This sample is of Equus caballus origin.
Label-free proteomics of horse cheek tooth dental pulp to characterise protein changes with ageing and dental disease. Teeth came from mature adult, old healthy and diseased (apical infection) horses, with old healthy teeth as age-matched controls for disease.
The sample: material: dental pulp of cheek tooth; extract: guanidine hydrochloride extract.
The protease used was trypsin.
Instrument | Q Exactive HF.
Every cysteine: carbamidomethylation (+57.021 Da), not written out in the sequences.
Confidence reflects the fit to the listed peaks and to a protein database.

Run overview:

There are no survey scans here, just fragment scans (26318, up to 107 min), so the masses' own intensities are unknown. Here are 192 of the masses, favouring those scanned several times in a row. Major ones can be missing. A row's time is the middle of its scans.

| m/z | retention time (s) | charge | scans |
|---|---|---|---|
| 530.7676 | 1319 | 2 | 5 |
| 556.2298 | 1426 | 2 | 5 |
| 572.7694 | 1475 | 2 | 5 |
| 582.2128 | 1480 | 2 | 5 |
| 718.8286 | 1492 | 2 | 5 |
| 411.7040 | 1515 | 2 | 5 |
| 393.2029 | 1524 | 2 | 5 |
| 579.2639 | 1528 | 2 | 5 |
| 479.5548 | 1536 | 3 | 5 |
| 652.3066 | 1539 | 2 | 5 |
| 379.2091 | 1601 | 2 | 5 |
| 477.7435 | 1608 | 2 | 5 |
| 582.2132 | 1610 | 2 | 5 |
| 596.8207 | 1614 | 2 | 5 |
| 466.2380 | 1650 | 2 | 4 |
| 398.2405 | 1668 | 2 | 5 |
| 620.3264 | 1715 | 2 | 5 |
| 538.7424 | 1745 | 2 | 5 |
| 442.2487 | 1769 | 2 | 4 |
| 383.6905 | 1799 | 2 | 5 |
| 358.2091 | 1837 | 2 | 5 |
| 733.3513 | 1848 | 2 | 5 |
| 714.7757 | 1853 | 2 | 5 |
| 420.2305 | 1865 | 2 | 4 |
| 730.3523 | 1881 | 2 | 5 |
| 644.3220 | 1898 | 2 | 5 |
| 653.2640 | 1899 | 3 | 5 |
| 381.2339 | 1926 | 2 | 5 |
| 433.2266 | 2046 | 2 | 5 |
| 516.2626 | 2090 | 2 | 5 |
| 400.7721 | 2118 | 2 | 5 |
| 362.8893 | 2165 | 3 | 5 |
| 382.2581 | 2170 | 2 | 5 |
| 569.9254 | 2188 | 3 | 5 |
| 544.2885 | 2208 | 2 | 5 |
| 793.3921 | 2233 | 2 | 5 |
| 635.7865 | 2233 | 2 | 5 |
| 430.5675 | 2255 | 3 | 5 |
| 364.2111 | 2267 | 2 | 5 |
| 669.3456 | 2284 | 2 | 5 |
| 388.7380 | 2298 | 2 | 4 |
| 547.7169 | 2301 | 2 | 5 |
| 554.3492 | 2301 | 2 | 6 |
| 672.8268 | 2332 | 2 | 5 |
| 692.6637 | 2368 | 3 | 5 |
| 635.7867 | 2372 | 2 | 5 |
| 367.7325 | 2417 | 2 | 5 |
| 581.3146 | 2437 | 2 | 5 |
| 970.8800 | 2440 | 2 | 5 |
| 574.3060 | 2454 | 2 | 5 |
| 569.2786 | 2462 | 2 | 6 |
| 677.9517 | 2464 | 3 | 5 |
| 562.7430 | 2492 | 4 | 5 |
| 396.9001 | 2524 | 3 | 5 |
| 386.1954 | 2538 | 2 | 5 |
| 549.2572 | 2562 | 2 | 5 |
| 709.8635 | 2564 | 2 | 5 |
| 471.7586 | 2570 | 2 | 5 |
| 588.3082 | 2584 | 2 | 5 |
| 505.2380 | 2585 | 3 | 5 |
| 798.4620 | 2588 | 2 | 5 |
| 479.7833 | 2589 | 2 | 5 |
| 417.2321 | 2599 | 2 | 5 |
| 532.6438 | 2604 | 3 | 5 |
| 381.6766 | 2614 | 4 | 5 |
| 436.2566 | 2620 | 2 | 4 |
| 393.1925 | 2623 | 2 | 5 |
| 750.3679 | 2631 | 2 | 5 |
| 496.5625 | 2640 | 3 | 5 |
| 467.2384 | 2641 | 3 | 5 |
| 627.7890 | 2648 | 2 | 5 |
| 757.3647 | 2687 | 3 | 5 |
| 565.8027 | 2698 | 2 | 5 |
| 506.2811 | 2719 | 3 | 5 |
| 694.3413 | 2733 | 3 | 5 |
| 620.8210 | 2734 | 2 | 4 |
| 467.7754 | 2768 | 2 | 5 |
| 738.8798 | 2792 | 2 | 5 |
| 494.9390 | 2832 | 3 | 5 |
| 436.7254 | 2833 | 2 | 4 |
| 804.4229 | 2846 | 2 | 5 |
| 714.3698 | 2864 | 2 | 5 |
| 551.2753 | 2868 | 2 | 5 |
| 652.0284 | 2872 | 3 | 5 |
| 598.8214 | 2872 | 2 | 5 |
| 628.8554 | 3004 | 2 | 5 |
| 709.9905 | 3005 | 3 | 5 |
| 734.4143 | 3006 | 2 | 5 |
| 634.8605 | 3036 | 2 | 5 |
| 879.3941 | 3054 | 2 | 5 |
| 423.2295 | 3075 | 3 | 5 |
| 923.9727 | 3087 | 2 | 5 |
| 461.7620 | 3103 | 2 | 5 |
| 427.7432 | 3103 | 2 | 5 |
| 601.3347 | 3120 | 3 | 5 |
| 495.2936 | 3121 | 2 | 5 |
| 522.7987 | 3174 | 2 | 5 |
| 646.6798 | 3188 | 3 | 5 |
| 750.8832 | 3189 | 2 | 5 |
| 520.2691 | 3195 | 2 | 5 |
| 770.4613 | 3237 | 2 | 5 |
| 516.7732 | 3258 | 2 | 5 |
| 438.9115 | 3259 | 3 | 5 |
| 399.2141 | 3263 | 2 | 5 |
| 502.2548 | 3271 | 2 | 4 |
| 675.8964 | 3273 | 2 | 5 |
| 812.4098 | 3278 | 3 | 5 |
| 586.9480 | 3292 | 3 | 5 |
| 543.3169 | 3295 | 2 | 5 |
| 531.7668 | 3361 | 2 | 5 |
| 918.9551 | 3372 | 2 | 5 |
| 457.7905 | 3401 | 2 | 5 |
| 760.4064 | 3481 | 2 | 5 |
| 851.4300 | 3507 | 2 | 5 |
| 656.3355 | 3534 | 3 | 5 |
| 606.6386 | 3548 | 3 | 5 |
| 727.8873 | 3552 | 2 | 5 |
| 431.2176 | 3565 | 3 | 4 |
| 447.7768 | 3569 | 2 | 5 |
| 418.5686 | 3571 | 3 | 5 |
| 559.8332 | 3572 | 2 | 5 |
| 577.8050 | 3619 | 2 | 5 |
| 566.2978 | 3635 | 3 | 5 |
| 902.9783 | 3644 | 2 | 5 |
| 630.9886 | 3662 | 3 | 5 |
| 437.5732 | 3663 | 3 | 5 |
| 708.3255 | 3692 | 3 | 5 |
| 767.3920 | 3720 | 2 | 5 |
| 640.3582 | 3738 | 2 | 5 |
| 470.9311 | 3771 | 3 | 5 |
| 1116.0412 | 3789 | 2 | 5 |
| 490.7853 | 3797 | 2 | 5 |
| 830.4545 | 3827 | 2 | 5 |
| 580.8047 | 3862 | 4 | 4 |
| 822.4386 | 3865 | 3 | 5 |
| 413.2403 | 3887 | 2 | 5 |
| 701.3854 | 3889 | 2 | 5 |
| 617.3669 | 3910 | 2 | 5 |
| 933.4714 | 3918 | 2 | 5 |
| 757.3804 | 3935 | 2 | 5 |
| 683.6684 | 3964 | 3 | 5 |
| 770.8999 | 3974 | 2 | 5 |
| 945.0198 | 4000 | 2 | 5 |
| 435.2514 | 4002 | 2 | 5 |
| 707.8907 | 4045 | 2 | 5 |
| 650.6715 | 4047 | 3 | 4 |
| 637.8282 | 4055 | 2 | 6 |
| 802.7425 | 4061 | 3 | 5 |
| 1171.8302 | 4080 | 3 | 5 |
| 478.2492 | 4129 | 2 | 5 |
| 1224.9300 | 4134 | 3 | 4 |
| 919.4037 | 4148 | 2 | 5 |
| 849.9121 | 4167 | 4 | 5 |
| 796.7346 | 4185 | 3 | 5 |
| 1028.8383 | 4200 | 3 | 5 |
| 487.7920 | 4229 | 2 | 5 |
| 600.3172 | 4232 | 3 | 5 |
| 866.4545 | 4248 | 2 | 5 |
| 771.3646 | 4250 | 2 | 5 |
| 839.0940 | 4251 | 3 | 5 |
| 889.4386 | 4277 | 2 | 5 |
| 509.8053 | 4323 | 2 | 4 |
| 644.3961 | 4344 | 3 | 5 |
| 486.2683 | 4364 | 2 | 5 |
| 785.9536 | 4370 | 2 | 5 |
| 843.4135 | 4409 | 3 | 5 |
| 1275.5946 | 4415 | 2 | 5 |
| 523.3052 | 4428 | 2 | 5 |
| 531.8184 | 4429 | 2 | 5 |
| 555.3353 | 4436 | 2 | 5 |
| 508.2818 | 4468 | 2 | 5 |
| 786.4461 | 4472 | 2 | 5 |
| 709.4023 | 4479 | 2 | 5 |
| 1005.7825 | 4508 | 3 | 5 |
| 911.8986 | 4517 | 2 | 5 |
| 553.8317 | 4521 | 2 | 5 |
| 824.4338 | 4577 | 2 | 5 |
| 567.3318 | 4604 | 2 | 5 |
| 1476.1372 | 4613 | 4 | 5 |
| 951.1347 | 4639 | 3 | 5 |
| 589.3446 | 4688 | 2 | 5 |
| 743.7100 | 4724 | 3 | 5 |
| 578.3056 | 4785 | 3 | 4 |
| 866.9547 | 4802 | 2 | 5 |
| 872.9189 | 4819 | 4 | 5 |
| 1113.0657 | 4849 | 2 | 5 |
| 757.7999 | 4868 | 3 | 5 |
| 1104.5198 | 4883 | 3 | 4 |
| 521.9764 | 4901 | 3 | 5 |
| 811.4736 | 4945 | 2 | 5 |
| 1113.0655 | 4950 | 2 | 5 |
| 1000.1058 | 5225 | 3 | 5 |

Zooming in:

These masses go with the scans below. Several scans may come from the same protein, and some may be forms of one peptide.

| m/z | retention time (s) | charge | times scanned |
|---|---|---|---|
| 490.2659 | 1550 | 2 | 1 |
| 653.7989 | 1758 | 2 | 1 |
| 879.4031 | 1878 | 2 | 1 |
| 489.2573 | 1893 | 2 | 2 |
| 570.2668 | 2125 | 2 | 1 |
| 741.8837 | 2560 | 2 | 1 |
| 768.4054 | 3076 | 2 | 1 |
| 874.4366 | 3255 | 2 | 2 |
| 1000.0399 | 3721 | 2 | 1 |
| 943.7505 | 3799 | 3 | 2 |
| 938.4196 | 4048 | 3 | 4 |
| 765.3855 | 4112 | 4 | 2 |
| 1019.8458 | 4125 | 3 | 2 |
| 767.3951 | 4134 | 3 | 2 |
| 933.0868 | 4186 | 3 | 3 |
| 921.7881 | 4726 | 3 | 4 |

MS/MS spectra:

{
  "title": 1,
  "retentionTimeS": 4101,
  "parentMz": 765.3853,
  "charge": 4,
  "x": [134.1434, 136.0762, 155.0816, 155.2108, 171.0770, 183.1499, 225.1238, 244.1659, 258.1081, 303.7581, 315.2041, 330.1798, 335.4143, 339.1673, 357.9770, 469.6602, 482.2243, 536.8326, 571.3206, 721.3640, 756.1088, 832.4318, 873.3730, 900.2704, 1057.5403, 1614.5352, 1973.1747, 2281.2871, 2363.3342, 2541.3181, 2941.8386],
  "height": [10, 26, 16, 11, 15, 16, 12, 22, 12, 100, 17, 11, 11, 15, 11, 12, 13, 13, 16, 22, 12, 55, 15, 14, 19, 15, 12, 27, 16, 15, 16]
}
Proposed peptide: ELEQVCNPIITGLYQGAGGPGAGGFGAQAPK isolated at M+1 (60%); or other (40%)
Fragment ions:
- imm Y, 136.0762
- b2-H2O, 225.1238
- y2, 244.1659
- y3, 315.2041
- b4-H2O, 482.2243
- y6, 571.3206
- y9, 832.4318
- b7, 873.3730
- y12, 1057.5403

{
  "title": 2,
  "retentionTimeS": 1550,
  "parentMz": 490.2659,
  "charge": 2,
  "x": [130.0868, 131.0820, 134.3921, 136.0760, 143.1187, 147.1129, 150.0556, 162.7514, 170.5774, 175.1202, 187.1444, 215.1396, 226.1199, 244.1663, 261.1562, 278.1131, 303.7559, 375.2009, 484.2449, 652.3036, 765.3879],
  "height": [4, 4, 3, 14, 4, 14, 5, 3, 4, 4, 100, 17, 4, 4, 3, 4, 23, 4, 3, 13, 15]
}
Proposed peptide: TLIYNNNK (99%)
Fragment ions:
- y1-NH3, 130.0868
- imm Y, 136.0760
- y1, 147.1129
- a2, 187.1444
- b2, 215.1396
- y2, 261.1562
- internal YN, 278.1131
- y3, 375.2009
- y5, 652.3036
- y6, 765.3879

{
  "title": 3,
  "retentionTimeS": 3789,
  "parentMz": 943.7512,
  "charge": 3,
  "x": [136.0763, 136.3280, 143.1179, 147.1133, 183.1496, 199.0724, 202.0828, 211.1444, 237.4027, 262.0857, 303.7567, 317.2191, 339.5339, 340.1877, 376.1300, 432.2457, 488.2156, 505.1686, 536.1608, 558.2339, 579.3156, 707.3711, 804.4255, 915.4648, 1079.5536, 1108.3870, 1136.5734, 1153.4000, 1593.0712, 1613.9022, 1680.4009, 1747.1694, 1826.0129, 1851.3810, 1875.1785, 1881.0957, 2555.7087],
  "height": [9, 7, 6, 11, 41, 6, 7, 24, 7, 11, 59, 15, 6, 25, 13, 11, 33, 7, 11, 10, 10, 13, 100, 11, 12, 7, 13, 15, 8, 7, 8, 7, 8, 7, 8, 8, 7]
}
Proposed peptide: NM[+15.9949]NCIEM[+15.9949]GGNPLENSGFQPGAFDGLK (90%)
Fragment ions:
- y1, 147.1133
- internal PL-CO, 183.1496
- internal NS, 202.0828
- internal PL, 211.1444
- b2, 262.0857
- y3, 317.2191
- internal PLE, 340.1877
- b3, 376.1300
- y4, 432.2457
- internal PGAFD, 488.2156
- b4, 536.1608
- y5, 579.3156
- y7, 707.3711
- y8, 804.4255
- y9-NH3, 915.4648
- y10, 1079.5536
- y11, 1136.5734
- b10, 1153.4000

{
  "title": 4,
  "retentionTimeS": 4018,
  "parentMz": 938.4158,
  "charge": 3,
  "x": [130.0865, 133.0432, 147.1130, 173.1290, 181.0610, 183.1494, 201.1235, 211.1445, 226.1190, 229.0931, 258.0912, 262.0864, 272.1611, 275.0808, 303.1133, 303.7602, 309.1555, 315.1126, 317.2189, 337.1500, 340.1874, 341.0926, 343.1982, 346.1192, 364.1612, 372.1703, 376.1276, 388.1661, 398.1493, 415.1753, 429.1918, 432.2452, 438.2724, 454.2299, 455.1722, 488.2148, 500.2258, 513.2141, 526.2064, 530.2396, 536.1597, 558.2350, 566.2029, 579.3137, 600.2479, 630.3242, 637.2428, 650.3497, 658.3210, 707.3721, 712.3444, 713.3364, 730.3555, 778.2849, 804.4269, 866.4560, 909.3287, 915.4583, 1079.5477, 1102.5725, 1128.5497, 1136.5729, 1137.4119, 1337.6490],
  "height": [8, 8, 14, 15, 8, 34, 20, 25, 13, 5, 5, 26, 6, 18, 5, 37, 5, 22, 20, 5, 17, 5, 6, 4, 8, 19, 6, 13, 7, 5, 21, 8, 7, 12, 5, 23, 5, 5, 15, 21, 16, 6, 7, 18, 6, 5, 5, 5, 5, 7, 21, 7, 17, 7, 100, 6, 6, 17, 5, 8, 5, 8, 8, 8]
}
Against scan 3, this peptide measures about 16.01 Da lighter. Recurring here: scan 3's y1, y3, y4, y5, y7, y8, y10 and y11. Moved by the same mass: that scan's b10 to 1137.4119.
Proposed peptide: NM[+15.9949]NCIEMGGNPLENSGFQPGAFDGLK (99%)
Fragment ions:
- y1-NH3, 130.0865
- imm C(cam), 133.0432
- y1, 147.1130
- internal PGA, 226.1190
- internal GGN, 229.0931
- b2, 262.0864
- y3, 317.2189
- internal PLE, 340.1874
- b3, 376.1276
- internal NCI, 388.1661
- y4, 432.2452
- internal NPLE, 454.2299
- internal PGAFD, 488.2148
- b4, 536.1597
- y5, 579.3137
- y6, 650.3497
- y7, 707.3721
- b6, 778.2849
- y8, 804.4269
- b7, 909.3287
- y9-NH3, 915.4583
- y10, 1079.5477
- y11, 1136.5729
- b10, 1137.4119
- y13, 1337.6490

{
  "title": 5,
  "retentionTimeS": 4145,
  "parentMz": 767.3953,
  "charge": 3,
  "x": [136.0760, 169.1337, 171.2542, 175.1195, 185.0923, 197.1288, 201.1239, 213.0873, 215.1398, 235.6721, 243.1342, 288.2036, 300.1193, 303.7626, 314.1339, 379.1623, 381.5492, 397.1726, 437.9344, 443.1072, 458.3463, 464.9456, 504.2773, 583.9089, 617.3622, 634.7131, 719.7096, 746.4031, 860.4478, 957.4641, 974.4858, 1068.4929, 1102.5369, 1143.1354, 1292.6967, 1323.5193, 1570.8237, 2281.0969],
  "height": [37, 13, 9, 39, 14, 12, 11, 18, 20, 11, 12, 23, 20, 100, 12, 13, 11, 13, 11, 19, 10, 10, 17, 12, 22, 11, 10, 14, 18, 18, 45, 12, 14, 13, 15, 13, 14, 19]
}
Proposed peptide: EISPDTTLLDLQNNEISELR (90%)
Fragment ions:
- y1, 175.1195
- a2, 215.1398
- b2, 243.1342
- y2, 288.2036
- internal SPD, 300.1193
- internal PDT, 314.1339
- y4, 504.2773
- y5, 617.3622
- y6, 746.4031
- y7, 860.4478
- y8-NH3, 957.4641
- y8, 974.4858

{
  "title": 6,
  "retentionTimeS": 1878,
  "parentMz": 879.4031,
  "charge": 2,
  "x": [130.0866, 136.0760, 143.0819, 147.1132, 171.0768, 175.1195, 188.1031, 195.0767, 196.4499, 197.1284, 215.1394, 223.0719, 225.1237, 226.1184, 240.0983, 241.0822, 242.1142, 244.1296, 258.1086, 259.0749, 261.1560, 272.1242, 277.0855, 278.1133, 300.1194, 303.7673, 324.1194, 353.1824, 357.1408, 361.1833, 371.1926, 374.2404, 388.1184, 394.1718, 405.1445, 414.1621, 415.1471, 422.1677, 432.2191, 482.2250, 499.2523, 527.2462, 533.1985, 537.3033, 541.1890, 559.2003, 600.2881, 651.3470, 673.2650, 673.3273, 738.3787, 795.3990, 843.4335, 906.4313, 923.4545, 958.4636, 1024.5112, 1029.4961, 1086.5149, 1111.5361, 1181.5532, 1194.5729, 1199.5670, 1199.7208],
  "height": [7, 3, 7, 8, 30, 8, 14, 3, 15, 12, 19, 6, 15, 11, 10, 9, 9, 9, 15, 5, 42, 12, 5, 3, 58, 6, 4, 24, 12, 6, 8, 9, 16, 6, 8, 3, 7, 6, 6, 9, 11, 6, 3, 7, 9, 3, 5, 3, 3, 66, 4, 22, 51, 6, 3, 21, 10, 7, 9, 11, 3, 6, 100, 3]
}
Proposed peptide: ELQEM[+15.9949]STQGSNYINK (95%)
Fragment ions:
- y1-NH3, 130.0866
- imm Y, 136.0760
- y1, 147.1132
- a2, 215.1394
- b2-H2O, 225.1237
- y2-NH3, 244.1296
- y2, 261.1560
- b3-H2O, 353.1824
- b3, 371.1926
- y3, 374.2404
- internal QEM[+15.9949], 405.1445
- internal GSNY, 422.1677
- b4-H2O, 482.2250
- y4, 537.3033
- y5, 651.3470
- y6, 738.3787
- y7, 795.3990
- y8-NH3, 906.4313
- y8, 923.4545
- y9, 1024.5112
- y10, 1111.5361
- y11-CH4SO, 1194.5729

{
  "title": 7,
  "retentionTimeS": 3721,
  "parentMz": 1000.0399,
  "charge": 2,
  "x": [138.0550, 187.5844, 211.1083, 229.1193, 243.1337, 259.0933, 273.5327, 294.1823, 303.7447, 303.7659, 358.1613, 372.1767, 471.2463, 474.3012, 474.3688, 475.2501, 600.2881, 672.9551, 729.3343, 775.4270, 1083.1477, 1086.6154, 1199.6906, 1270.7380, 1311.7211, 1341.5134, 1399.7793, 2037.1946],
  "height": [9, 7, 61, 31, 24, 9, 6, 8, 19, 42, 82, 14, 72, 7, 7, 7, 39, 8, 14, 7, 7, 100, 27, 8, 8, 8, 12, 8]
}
Proposed peptide: [+42.0106]-SVELEEALPLTTAEGAAKK (99%)
Fragment ions:
- b2-H2O, 211.1083
- b2, 229.1193
- internal EL, 243.1337
- internal EE, 259.0933
- b3, 358.1613
- internal ELE, 372.1767
- b4, 471.2463
- y5, 474.3012
- b5, 600.2881
- b6, 729.3343
- y8, 775.4270
- y11, 1086.6154
- y12, 1199.6906
- y13, 1270.7380
- y14, 1399.7793

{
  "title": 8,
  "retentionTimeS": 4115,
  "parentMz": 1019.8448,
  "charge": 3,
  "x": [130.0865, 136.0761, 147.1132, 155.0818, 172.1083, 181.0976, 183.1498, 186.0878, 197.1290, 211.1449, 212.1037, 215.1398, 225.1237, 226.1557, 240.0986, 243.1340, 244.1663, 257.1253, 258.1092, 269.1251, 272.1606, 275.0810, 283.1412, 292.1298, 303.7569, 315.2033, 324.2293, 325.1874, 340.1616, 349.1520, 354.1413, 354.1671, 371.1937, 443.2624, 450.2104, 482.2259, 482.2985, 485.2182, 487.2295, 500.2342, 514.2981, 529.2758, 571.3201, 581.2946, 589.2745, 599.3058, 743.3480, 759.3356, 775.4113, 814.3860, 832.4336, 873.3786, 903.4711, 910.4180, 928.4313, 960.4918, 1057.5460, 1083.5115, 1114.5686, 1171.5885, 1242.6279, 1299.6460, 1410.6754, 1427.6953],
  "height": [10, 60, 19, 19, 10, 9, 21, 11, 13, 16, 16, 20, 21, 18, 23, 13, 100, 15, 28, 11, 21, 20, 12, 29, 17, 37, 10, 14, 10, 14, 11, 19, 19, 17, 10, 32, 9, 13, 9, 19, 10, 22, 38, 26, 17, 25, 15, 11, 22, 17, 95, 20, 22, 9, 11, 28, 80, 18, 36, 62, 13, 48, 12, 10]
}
Proposed peptide: ELEQVCNPIITGLYQGAGGPGAGGFGAQAPK (99%)
Fragment ions:
- y1-NH3, 130.0865
- imm Y, 136.0761
- y1, 147.1132
- internal GP, 155.0818
- internal PI-CO, 183.1498
- internal QG, 186.0878
- internal PI, 211.1449
- internal NP, 212.1037
- a2, 215.1398
- b2-H2O, 225.1237
- y2-H2O, 226.1557
- internal EQ-H2O, 240.0986
- b2, 243.1340
- y2, 244.1663
- internal QGA, 257.1253
- internal EQ, 258.1092
- internal GGPG, 269.1251
- internal ITG, 272.1606
- internal CN, 275.0810
- internal AGGP, 283.1412
- internal YQ, 292.1298
- y3, 315.2033
- internal PII, 324.2293
- internal NPI, 325.1874
- internal PGAGG, 340.1616
- internal YQG, 349.1520
- b3-H2O, 354.1671
- internal LEQ, 371.1937
- y4, 443.2624
- b4-H2O, 482.2259
- internal PIITG, 482.2985
- internal CNPI, 485.2182
- internal PGAGGF, 487.2295
- b4, 500.2342
- y5, 514.2981
- y12^2, 529.2758
- y6, 571.3201
- b5-H2O, 581.2946
- b5, 599.3058
- b6, 759.3356
- y8, 775.4113
- y9, 832.4336
- b7, 873.3786
- y10, 903.4711
- y11, 960.4918
- y12, 1057.5460
- b9, 1083.5115
- y13, 1114.5686
- y14, 1171.5885
- y15, 1242.6279
- y16, 1299.6460
- y17-NH3, 1410.6754
- y17, 1427.6953

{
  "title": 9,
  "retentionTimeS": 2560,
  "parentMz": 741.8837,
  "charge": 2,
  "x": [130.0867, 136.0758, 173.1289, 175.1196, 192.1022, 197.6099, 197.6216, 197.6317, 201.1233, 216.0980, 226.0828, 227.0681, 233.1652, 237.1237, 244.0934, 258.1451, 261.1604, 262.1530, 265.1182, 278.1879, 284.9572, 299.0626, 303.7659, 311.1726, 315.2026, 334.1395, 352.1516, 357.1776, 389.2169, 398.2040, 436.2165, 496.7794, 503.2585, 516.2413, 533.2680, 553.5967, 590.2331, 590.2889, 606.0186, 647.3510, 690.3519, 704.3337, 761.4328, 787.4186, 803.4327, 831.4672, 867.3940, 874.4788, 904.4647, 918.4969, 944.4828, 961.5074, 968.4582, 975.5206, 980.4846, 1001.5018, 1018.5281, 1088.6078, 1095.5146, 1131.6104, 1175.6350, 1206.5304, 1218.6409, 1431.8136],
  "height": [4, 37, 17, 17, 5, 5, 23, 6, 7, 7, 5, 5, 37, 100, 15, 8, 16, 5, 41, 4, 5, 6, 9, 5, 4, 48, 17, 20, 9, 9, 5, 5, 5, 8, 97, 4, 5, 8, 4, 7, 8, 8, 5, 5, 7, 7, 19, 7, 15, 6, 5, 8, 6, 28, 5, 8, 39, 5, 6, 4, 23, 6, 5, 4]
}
Proposed peptide: TYSLGSALR[+0.9840]PSSSR (90%)
Fragment ions:
- imm Y, 136.0758
- internal SL-CO, 173.1289
- y1, 175.1196
- internal SL, 201.1233
- internal GSA, 216.0980
- a2, 237.1237
- internal SLG, 258.1451
- y2, 262.1530
- b2, 265.1182
- b3-H2O, 334.1395
- b3, 352.1516
- y4, 436.2165
- y5-NH3, 516.2413
- y5, 533.2680
- y6, 690.3519
- y7, 803.4327
- y8, 874.4788
- y9-NH3, 944.4828
- y9, 961.5074
- y10-NH3, 1001.5018
- y10, 1018.5281
- y11, 1131.6104
- y12, 1218.6409

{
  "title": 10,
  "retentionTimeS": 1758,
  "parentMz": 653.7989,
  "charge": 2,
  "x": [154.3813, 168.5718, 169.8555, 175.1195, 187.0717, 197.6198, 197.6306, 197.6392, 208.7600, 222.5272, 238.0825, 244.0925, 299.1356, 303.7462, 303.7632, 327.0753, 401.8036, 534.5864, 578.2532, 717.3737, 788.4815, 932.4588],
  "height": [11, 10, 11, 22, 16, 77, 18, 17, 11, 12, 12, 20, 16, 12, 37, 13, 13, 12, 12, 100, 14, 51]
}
Proposed peptide: GEGMSQPATICR (90%)
Fragment ions:
- y1, 175.1195
- b2, 187.0717
- b3, 244.0925
- y6, 717.3737
- y8, 932.4588

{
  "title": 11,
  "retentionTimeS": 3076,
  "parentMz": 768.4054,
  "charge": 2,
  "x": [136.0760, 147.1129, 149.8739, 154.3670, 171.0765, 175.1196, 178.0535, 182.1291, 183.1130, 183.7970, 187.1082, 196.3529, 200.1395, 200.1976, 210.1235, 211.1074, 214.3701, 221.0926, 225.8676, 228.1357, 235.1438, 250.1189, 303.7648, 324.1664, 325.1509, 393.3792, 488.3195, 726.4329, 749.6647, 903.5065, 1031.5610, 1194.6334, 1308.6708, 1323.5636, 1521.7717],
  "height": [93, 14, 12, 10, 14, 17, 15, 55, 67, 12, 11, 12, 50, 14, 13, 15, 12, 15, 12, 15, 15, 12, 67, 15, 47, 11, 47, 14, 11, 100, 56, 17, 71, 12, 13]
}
Proposed peptide: QVNYQGQMVSLIR (99%)
Fragment ions:
- imm Y, 136.0760
- y1, 175.1196
- internal VS, 187.1082
- a2, 200.1395
- b2-H2O, 210.1235
- b2-NH3, 211.1074
- b2, 228.1357
- b3-H2O, 324.1664
- b3-NH3, 325.1509
- y4, 488.3195
- y8, 903.5065
- y9, 1031.5610
- y10, 1194.6334
- y11, 1308.6708

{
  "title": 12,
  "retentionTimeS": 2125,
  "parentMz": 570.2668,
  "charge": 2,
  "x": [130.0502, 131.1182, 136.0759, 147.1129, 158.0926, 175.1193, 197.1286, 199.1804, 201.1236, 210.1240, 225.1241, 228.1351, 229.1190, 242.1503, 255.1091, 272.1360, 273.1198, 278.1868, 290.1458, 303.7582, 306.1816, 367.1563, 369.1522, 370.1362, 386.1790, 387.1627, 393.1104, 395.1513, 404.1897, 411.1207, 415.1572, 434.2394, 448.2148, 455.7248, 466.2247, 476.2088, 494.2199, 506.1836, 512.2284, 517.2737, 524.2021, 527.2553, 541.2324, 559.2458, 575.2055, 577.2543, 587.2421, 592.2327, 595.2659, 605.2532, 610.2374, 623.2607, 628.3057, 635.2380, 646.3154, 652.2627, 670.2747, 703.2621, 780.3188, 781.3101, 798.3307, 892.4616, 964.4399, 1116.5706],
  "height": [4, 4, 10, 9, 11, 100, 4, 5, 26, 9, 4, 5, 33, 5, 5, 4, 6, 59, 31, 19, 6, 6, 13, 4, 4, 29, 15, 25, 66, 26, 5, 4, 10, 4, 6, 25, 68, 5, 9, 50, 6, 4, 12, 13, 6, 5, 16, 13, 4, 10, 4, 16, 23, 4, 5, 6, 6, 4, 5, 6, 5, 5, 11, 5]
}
Proposed peptide: VELQELNDR and an aluminium ion in place of three protons (+23.958 Da), position not fixed by the fragments (90%)
Fragment ions:
- y1-NH3, 158.0926
- y1, 175.1193
- a2, 201.1236
- internal LN, 228.1351
- b2, 229.1190
- internal LQ, 242.1503
- y2-H2O, 272.1360
- y2-NH3, 273.1198
- y2, 290.1458
- y3-H2O, 386.1790
- y3-NH3, 387.1627
- internal LQE[+23.9581], 395.1513
- y3, 404.1897
- y4, 517.2737
- a5, 595.2659
- b5-H2O, 605.2532
- b5, 623.2607
- y5-H2O, 652.2627
- y5, 670.2747
- y6-H2O, 780.3188
- y6-NH3, 781.3101
- y6, 798.3307

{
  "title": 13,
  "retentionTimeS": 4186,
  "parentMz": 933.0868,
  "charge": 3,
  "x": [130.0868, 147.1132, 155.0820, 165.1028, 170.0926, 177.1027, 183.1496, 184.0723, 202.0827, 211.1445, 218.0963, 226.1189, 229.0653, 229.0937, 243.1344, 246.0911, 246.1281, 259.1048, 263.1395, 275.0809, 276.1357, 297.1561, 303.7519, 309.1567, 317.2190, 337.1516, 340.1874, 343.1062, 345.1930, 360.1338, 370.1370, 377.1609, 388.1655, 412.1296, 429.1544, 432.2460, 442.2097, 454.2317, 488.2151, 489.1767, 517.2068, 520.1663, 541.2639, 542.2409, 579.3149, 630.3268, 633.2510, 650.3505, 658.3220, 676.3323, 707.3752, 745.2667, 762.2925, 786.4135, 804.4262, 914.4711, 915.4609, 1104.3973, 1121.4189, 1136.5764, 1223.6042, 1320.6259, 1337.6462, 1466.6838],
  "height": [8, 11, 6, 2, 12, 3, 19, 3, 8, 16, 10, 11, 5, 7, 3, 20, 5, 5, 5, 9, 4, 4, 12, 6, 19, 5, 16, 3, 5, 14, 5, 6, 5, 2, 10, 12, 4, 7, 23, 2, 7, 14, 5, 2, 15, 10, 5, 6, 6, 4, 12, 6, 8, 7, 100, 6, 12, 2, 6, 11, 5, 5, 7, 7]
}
Relative to scan 4, the neutral mass is about 15.99 Da lighter. Shared peaks include that scan's y3, y4, y5, y6, y7, y8, y11 and y13. Moved by the same mass: that scan's b3 to 360.1338, b4 to 520.1663, b6 to 762.2925, b10 to 1121.4189.
Proposed peptide: NMNCIEMGGNPLENSGFQPGAFDGLK (99%)
Fragment ions:
- y1-NH3, 130.0868
- y1, 147.1132
- internal PG, 155.0820
- internal PL-CO, 183.1496
- internal NS-H2O, 184.0723
- internal NS, 202.0827
- internal PL, 211.1445
- a2, 218.0963
- internal QP, 226.1189
- b2-NH3, 229.0653
- internal GGN, 229.0937
- internal IE, 243.1344
- b2, 246.0911
- internal NSG, 259.1048
- internal NC, 275.0809
- internal FQ, 276.1357
- y3, 317.2190
- internal PLE, 340.1874
- b3-NH3, 343.1062
- b3, 360.1338
- internal NCI, 388.1655
- y4, 432.2460
- internal NPLE, 454.2317
- internal PGAFD, 488.2151
- internal NCIE, 517.2068
- b4, 520.1663
- internal PLENS, 541.2639
- y5, 579.3149
- b5, 633.2510
- y6, 650.3505
- y7, 707.3752
- b6-NH3, 745.2667
- b6, 762.2925
- y8-H2O, 786.4135
- y8, 804.4262
- y9-H2O, 914.4711
- y9-NH3, 915.4609
- b10-NH3, 1104.3973
- b10, 1121.4189
- y11, 1136.5764
- y12, 1223.6042
- y13-NH3, 1320.6259
- y13, 1337.6462
- y14, 1466.6838

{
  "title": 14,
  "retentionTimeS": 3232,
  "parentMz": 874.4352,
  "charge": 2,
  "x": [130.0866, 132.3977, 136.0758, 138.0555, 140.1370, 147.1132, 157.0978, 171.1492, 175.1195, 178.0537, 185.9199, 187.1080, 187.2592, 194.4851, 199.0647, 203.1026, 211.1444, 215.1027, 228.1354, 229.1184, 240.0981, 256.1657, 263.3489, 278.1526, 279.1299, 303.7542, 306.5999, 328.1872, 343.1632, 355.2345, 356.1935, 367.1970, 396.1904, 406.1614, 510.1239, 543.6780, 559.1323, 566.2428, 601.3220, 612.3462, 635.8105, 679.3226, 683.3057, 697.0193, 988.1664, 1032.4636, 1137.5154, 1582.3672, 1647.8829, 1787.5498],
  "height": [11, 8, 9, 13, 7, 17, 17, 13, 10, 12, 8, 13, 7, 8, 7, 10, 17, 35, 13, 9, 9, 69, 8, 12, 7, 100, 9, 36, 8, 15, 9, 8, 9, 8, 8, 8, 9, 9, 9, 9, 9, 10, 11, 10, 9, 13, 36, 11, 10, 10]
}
Proposed peptide: GVVVQQPVEEFEEMK (99%)
Fragment ions:
- y1-NH3, 130.0866
- y1, 147.1132
- b2, 157.0978
- b3, 256.1657
- y2, 278.1526
- b4, 355.2345
- internal VQQ, 356.1935
- internal EEF, 406.1614
- y5, 683.3057
- y9, 1137.5154

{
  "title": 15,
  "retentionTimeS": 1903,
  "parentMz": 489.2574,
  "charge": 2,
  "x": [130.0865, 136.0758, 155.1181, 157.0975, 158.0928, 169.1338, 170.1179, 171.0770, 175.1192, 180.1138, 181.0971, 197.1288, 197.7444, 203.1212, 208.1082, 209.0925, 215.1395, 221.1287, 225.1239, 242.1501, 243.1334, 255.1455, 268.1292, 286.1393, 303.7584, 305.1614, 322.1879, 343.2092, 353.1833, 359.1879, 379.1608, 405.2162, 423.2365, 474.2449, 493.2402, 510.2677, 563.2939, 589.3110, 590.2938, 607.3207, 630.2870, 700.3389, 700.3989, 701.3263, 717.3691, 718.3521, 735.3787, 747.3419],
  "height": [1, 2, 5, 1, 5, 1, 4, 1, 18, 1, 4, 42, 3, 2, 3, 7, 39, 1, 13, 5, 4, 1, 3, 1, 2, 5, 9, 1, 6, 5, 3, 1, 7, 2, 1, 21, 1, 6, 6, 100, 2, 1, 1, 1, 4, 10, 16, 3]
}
Proposed peptide: EIQPSTFR (99%)
Fragment ions:
- y1-NH3, 158.0928
- y1, 175.1192
- a2, 215.1395
- b2-H2O, 225.1239
- internal IQ, 242.1501
- b2, 243.1334
- internal PST-H2O, 268.1292
- internal PST, 286.1393
- y2-NH3, 305.1614
- y2, 322.1879
- b3-H2O, 353.1833
- y6-H2O^2, 359.1879
- y3, 423.2365
- y4-NH3, 493.2402
- y4, 510.2677
- y5-H2O, 589.3110
- y5-NH3, 590.2938
- y5, 607.3207
- y6-H2O, 717.3691
- y6-NH3, 718.3521
- y6, 735.3787

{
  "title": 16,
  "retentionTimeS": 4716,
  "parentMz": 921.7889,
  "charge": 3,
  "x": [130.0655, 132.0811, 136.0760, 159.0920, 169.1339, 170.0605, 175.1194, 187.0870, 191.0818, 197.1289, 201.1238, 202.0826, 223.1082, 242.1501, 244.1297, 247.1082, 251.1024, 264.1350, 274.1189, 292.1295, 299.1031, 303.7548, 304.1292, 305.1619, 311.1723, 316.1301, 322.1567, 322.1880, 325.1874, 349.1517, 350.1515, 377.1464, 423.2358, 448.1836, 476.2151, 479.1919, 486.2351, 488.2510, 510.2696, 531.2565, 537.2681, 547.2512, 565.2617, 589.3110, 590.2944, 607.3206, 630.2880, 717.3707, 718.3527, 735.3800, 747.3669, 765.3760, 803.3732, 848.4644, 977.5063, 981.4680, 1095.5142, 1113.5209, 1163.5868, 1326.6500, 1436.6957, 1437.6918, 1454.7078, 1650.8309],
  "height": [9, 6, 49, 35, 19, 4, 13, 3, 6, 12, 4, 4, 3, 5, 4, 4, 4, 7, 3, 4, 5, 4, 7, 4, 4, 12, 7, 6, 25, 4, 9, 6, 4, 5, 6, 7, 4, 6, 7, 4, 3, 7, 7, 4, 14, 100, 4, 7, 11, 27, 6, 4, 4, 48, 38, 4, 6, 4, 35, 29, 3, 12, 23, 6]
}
Compared with scan 15, the neutral mass is about 1785.84 Da heavier. The peaks in common include that scan's y1, y2, y3, y4, y5 and y6.
Proposed peptide: ASYSGVSLFSNPVQYWEIQPSTFR (99%)
Fragment ions:
- imm Y, 136.0760
- imm W, 159.0920
- internal PV-CO, 169.1339
- y1, 175.1194
- internal PV, 197.1289
- internal SL, 201.1238
- internal SN, 202.0826
- internal SY-CO, 223.1082
- internal IQ, 242.1501
- internal SGV, 244.1297
- internal SY, 251.1024
- internal QY-CO, 264.1350
- internal QY, 292.1295
- b3-H2O, 304.1292
- y2-NH3, 305.1619
- internal NPV, 311.1723
- internal WE, 316.1301
- internal YW-CO, 322.1567
- y2, 322.1880
- internal PVQ, 325.1874
- internal FSN, 349.1517
- internal YW, 350.1515
- y3, 423.2358
- b5-H2O, 448.1836
- internal YWE, 479.1919
- internal PVQY, 488.2510
- y4, 510.2696
- a6, 537.2681
- b6-H2O, 547.2512
- b6, 565.2617
- y5-H2O, 589.3110
- y5-NH3, 590.2944
- y5, 607.3206
- y6-H2O, 717.3707
- y6-NH3, 718.3527
- y6, 735.3800
- b8-H2O, 747.3669
- b8, 765.3760
- internal PVQYWE, 803.3732
- y7, 848.4644
- y8, 977.5063
- b10-H2O, 981.4680
- b11-H2O, 1095.5142
- b11, 1113.5209
- y9, 1163.5868
- y10, 1326.6500
- y11-H2O, 1436.6957
- b14, 1437.6918
- y11, 1454.7078
- y13, 1650.8309

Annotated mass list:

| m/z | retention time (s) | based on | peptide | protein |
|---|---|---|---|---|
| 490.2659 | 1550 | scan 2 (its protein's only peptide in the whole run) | TLIYNNNK | IGL (rests on one peptide) |
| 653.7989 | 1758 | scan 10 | GEGMSQPATICR | FAH |
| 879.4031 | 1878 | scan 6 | ELQEM[+15.9949]STQGSNYINK | CLU |
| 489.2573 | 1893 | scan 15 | EIQPSTFR | DCN |
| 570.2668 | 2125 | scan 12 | VELQELNDR plus an aluminium ion in place of three protons (+23.958 Da), site not determined | VIM |
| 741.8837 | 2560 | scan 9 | TYSLGSALR[+0.9840]PSSSR | VIM |
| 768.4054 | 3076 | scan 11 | QVNYQGQMVSLIR | CAPN1 |
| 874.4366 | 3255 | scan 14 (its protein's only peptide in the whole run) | GVVVQQPVEEFEEMK | RAI14 (rests on one peptide) |
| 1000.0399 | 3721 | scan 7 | [+42.0106]-SVELEEALPLTTAEGAAKK | H1-10 |
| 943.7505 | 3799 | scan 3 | NM[+15.9949]NCIEM[+15.9949]GGNPLENSGFQPGAFDGLK | BGN |
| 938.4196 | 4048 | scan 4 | NM[+15.9949]NCIEMGGNPLENSGFQPGAFDGLK | BGN |
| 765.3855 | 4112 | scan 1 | ELEQVCNPIITGLYQGAGGPGAGGFGAQAPK isolated at M+1 (uncertain) | HSPA1B, if the peptide is right |
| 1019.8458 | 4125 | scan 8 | ELEQVCNPIITGLYQGAGGPGAGGFGAQAPK | HSPA1B |
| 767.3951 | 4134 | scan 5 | EISPDTTLLDLQNNEISELR | BGN |
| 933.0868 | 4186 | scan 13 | NMNCIEMGGNPLENSGFQPGAFDGLK | BGN |
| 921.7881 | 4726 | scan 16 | ASYSGVSLFSNPVQYWEIQPSTFR | DCN |

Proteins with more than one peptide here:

- Scans 3, 4, 5 and 13: 2 peptides of Biglycan (BGN, O46403). These scans cover residues 91-110 and 188-213 of its 372 residues.
- Scans 9 and 12: 2 peptides of Vimentin (VIM, F7B5C4). These scans cover residues 37-50 and 105-113 of its 471 residues.
- Scans 15 and 16: 2 peptides of Decorin (DCN, O46542). These scans cover residues 323-346 of its 360 residues.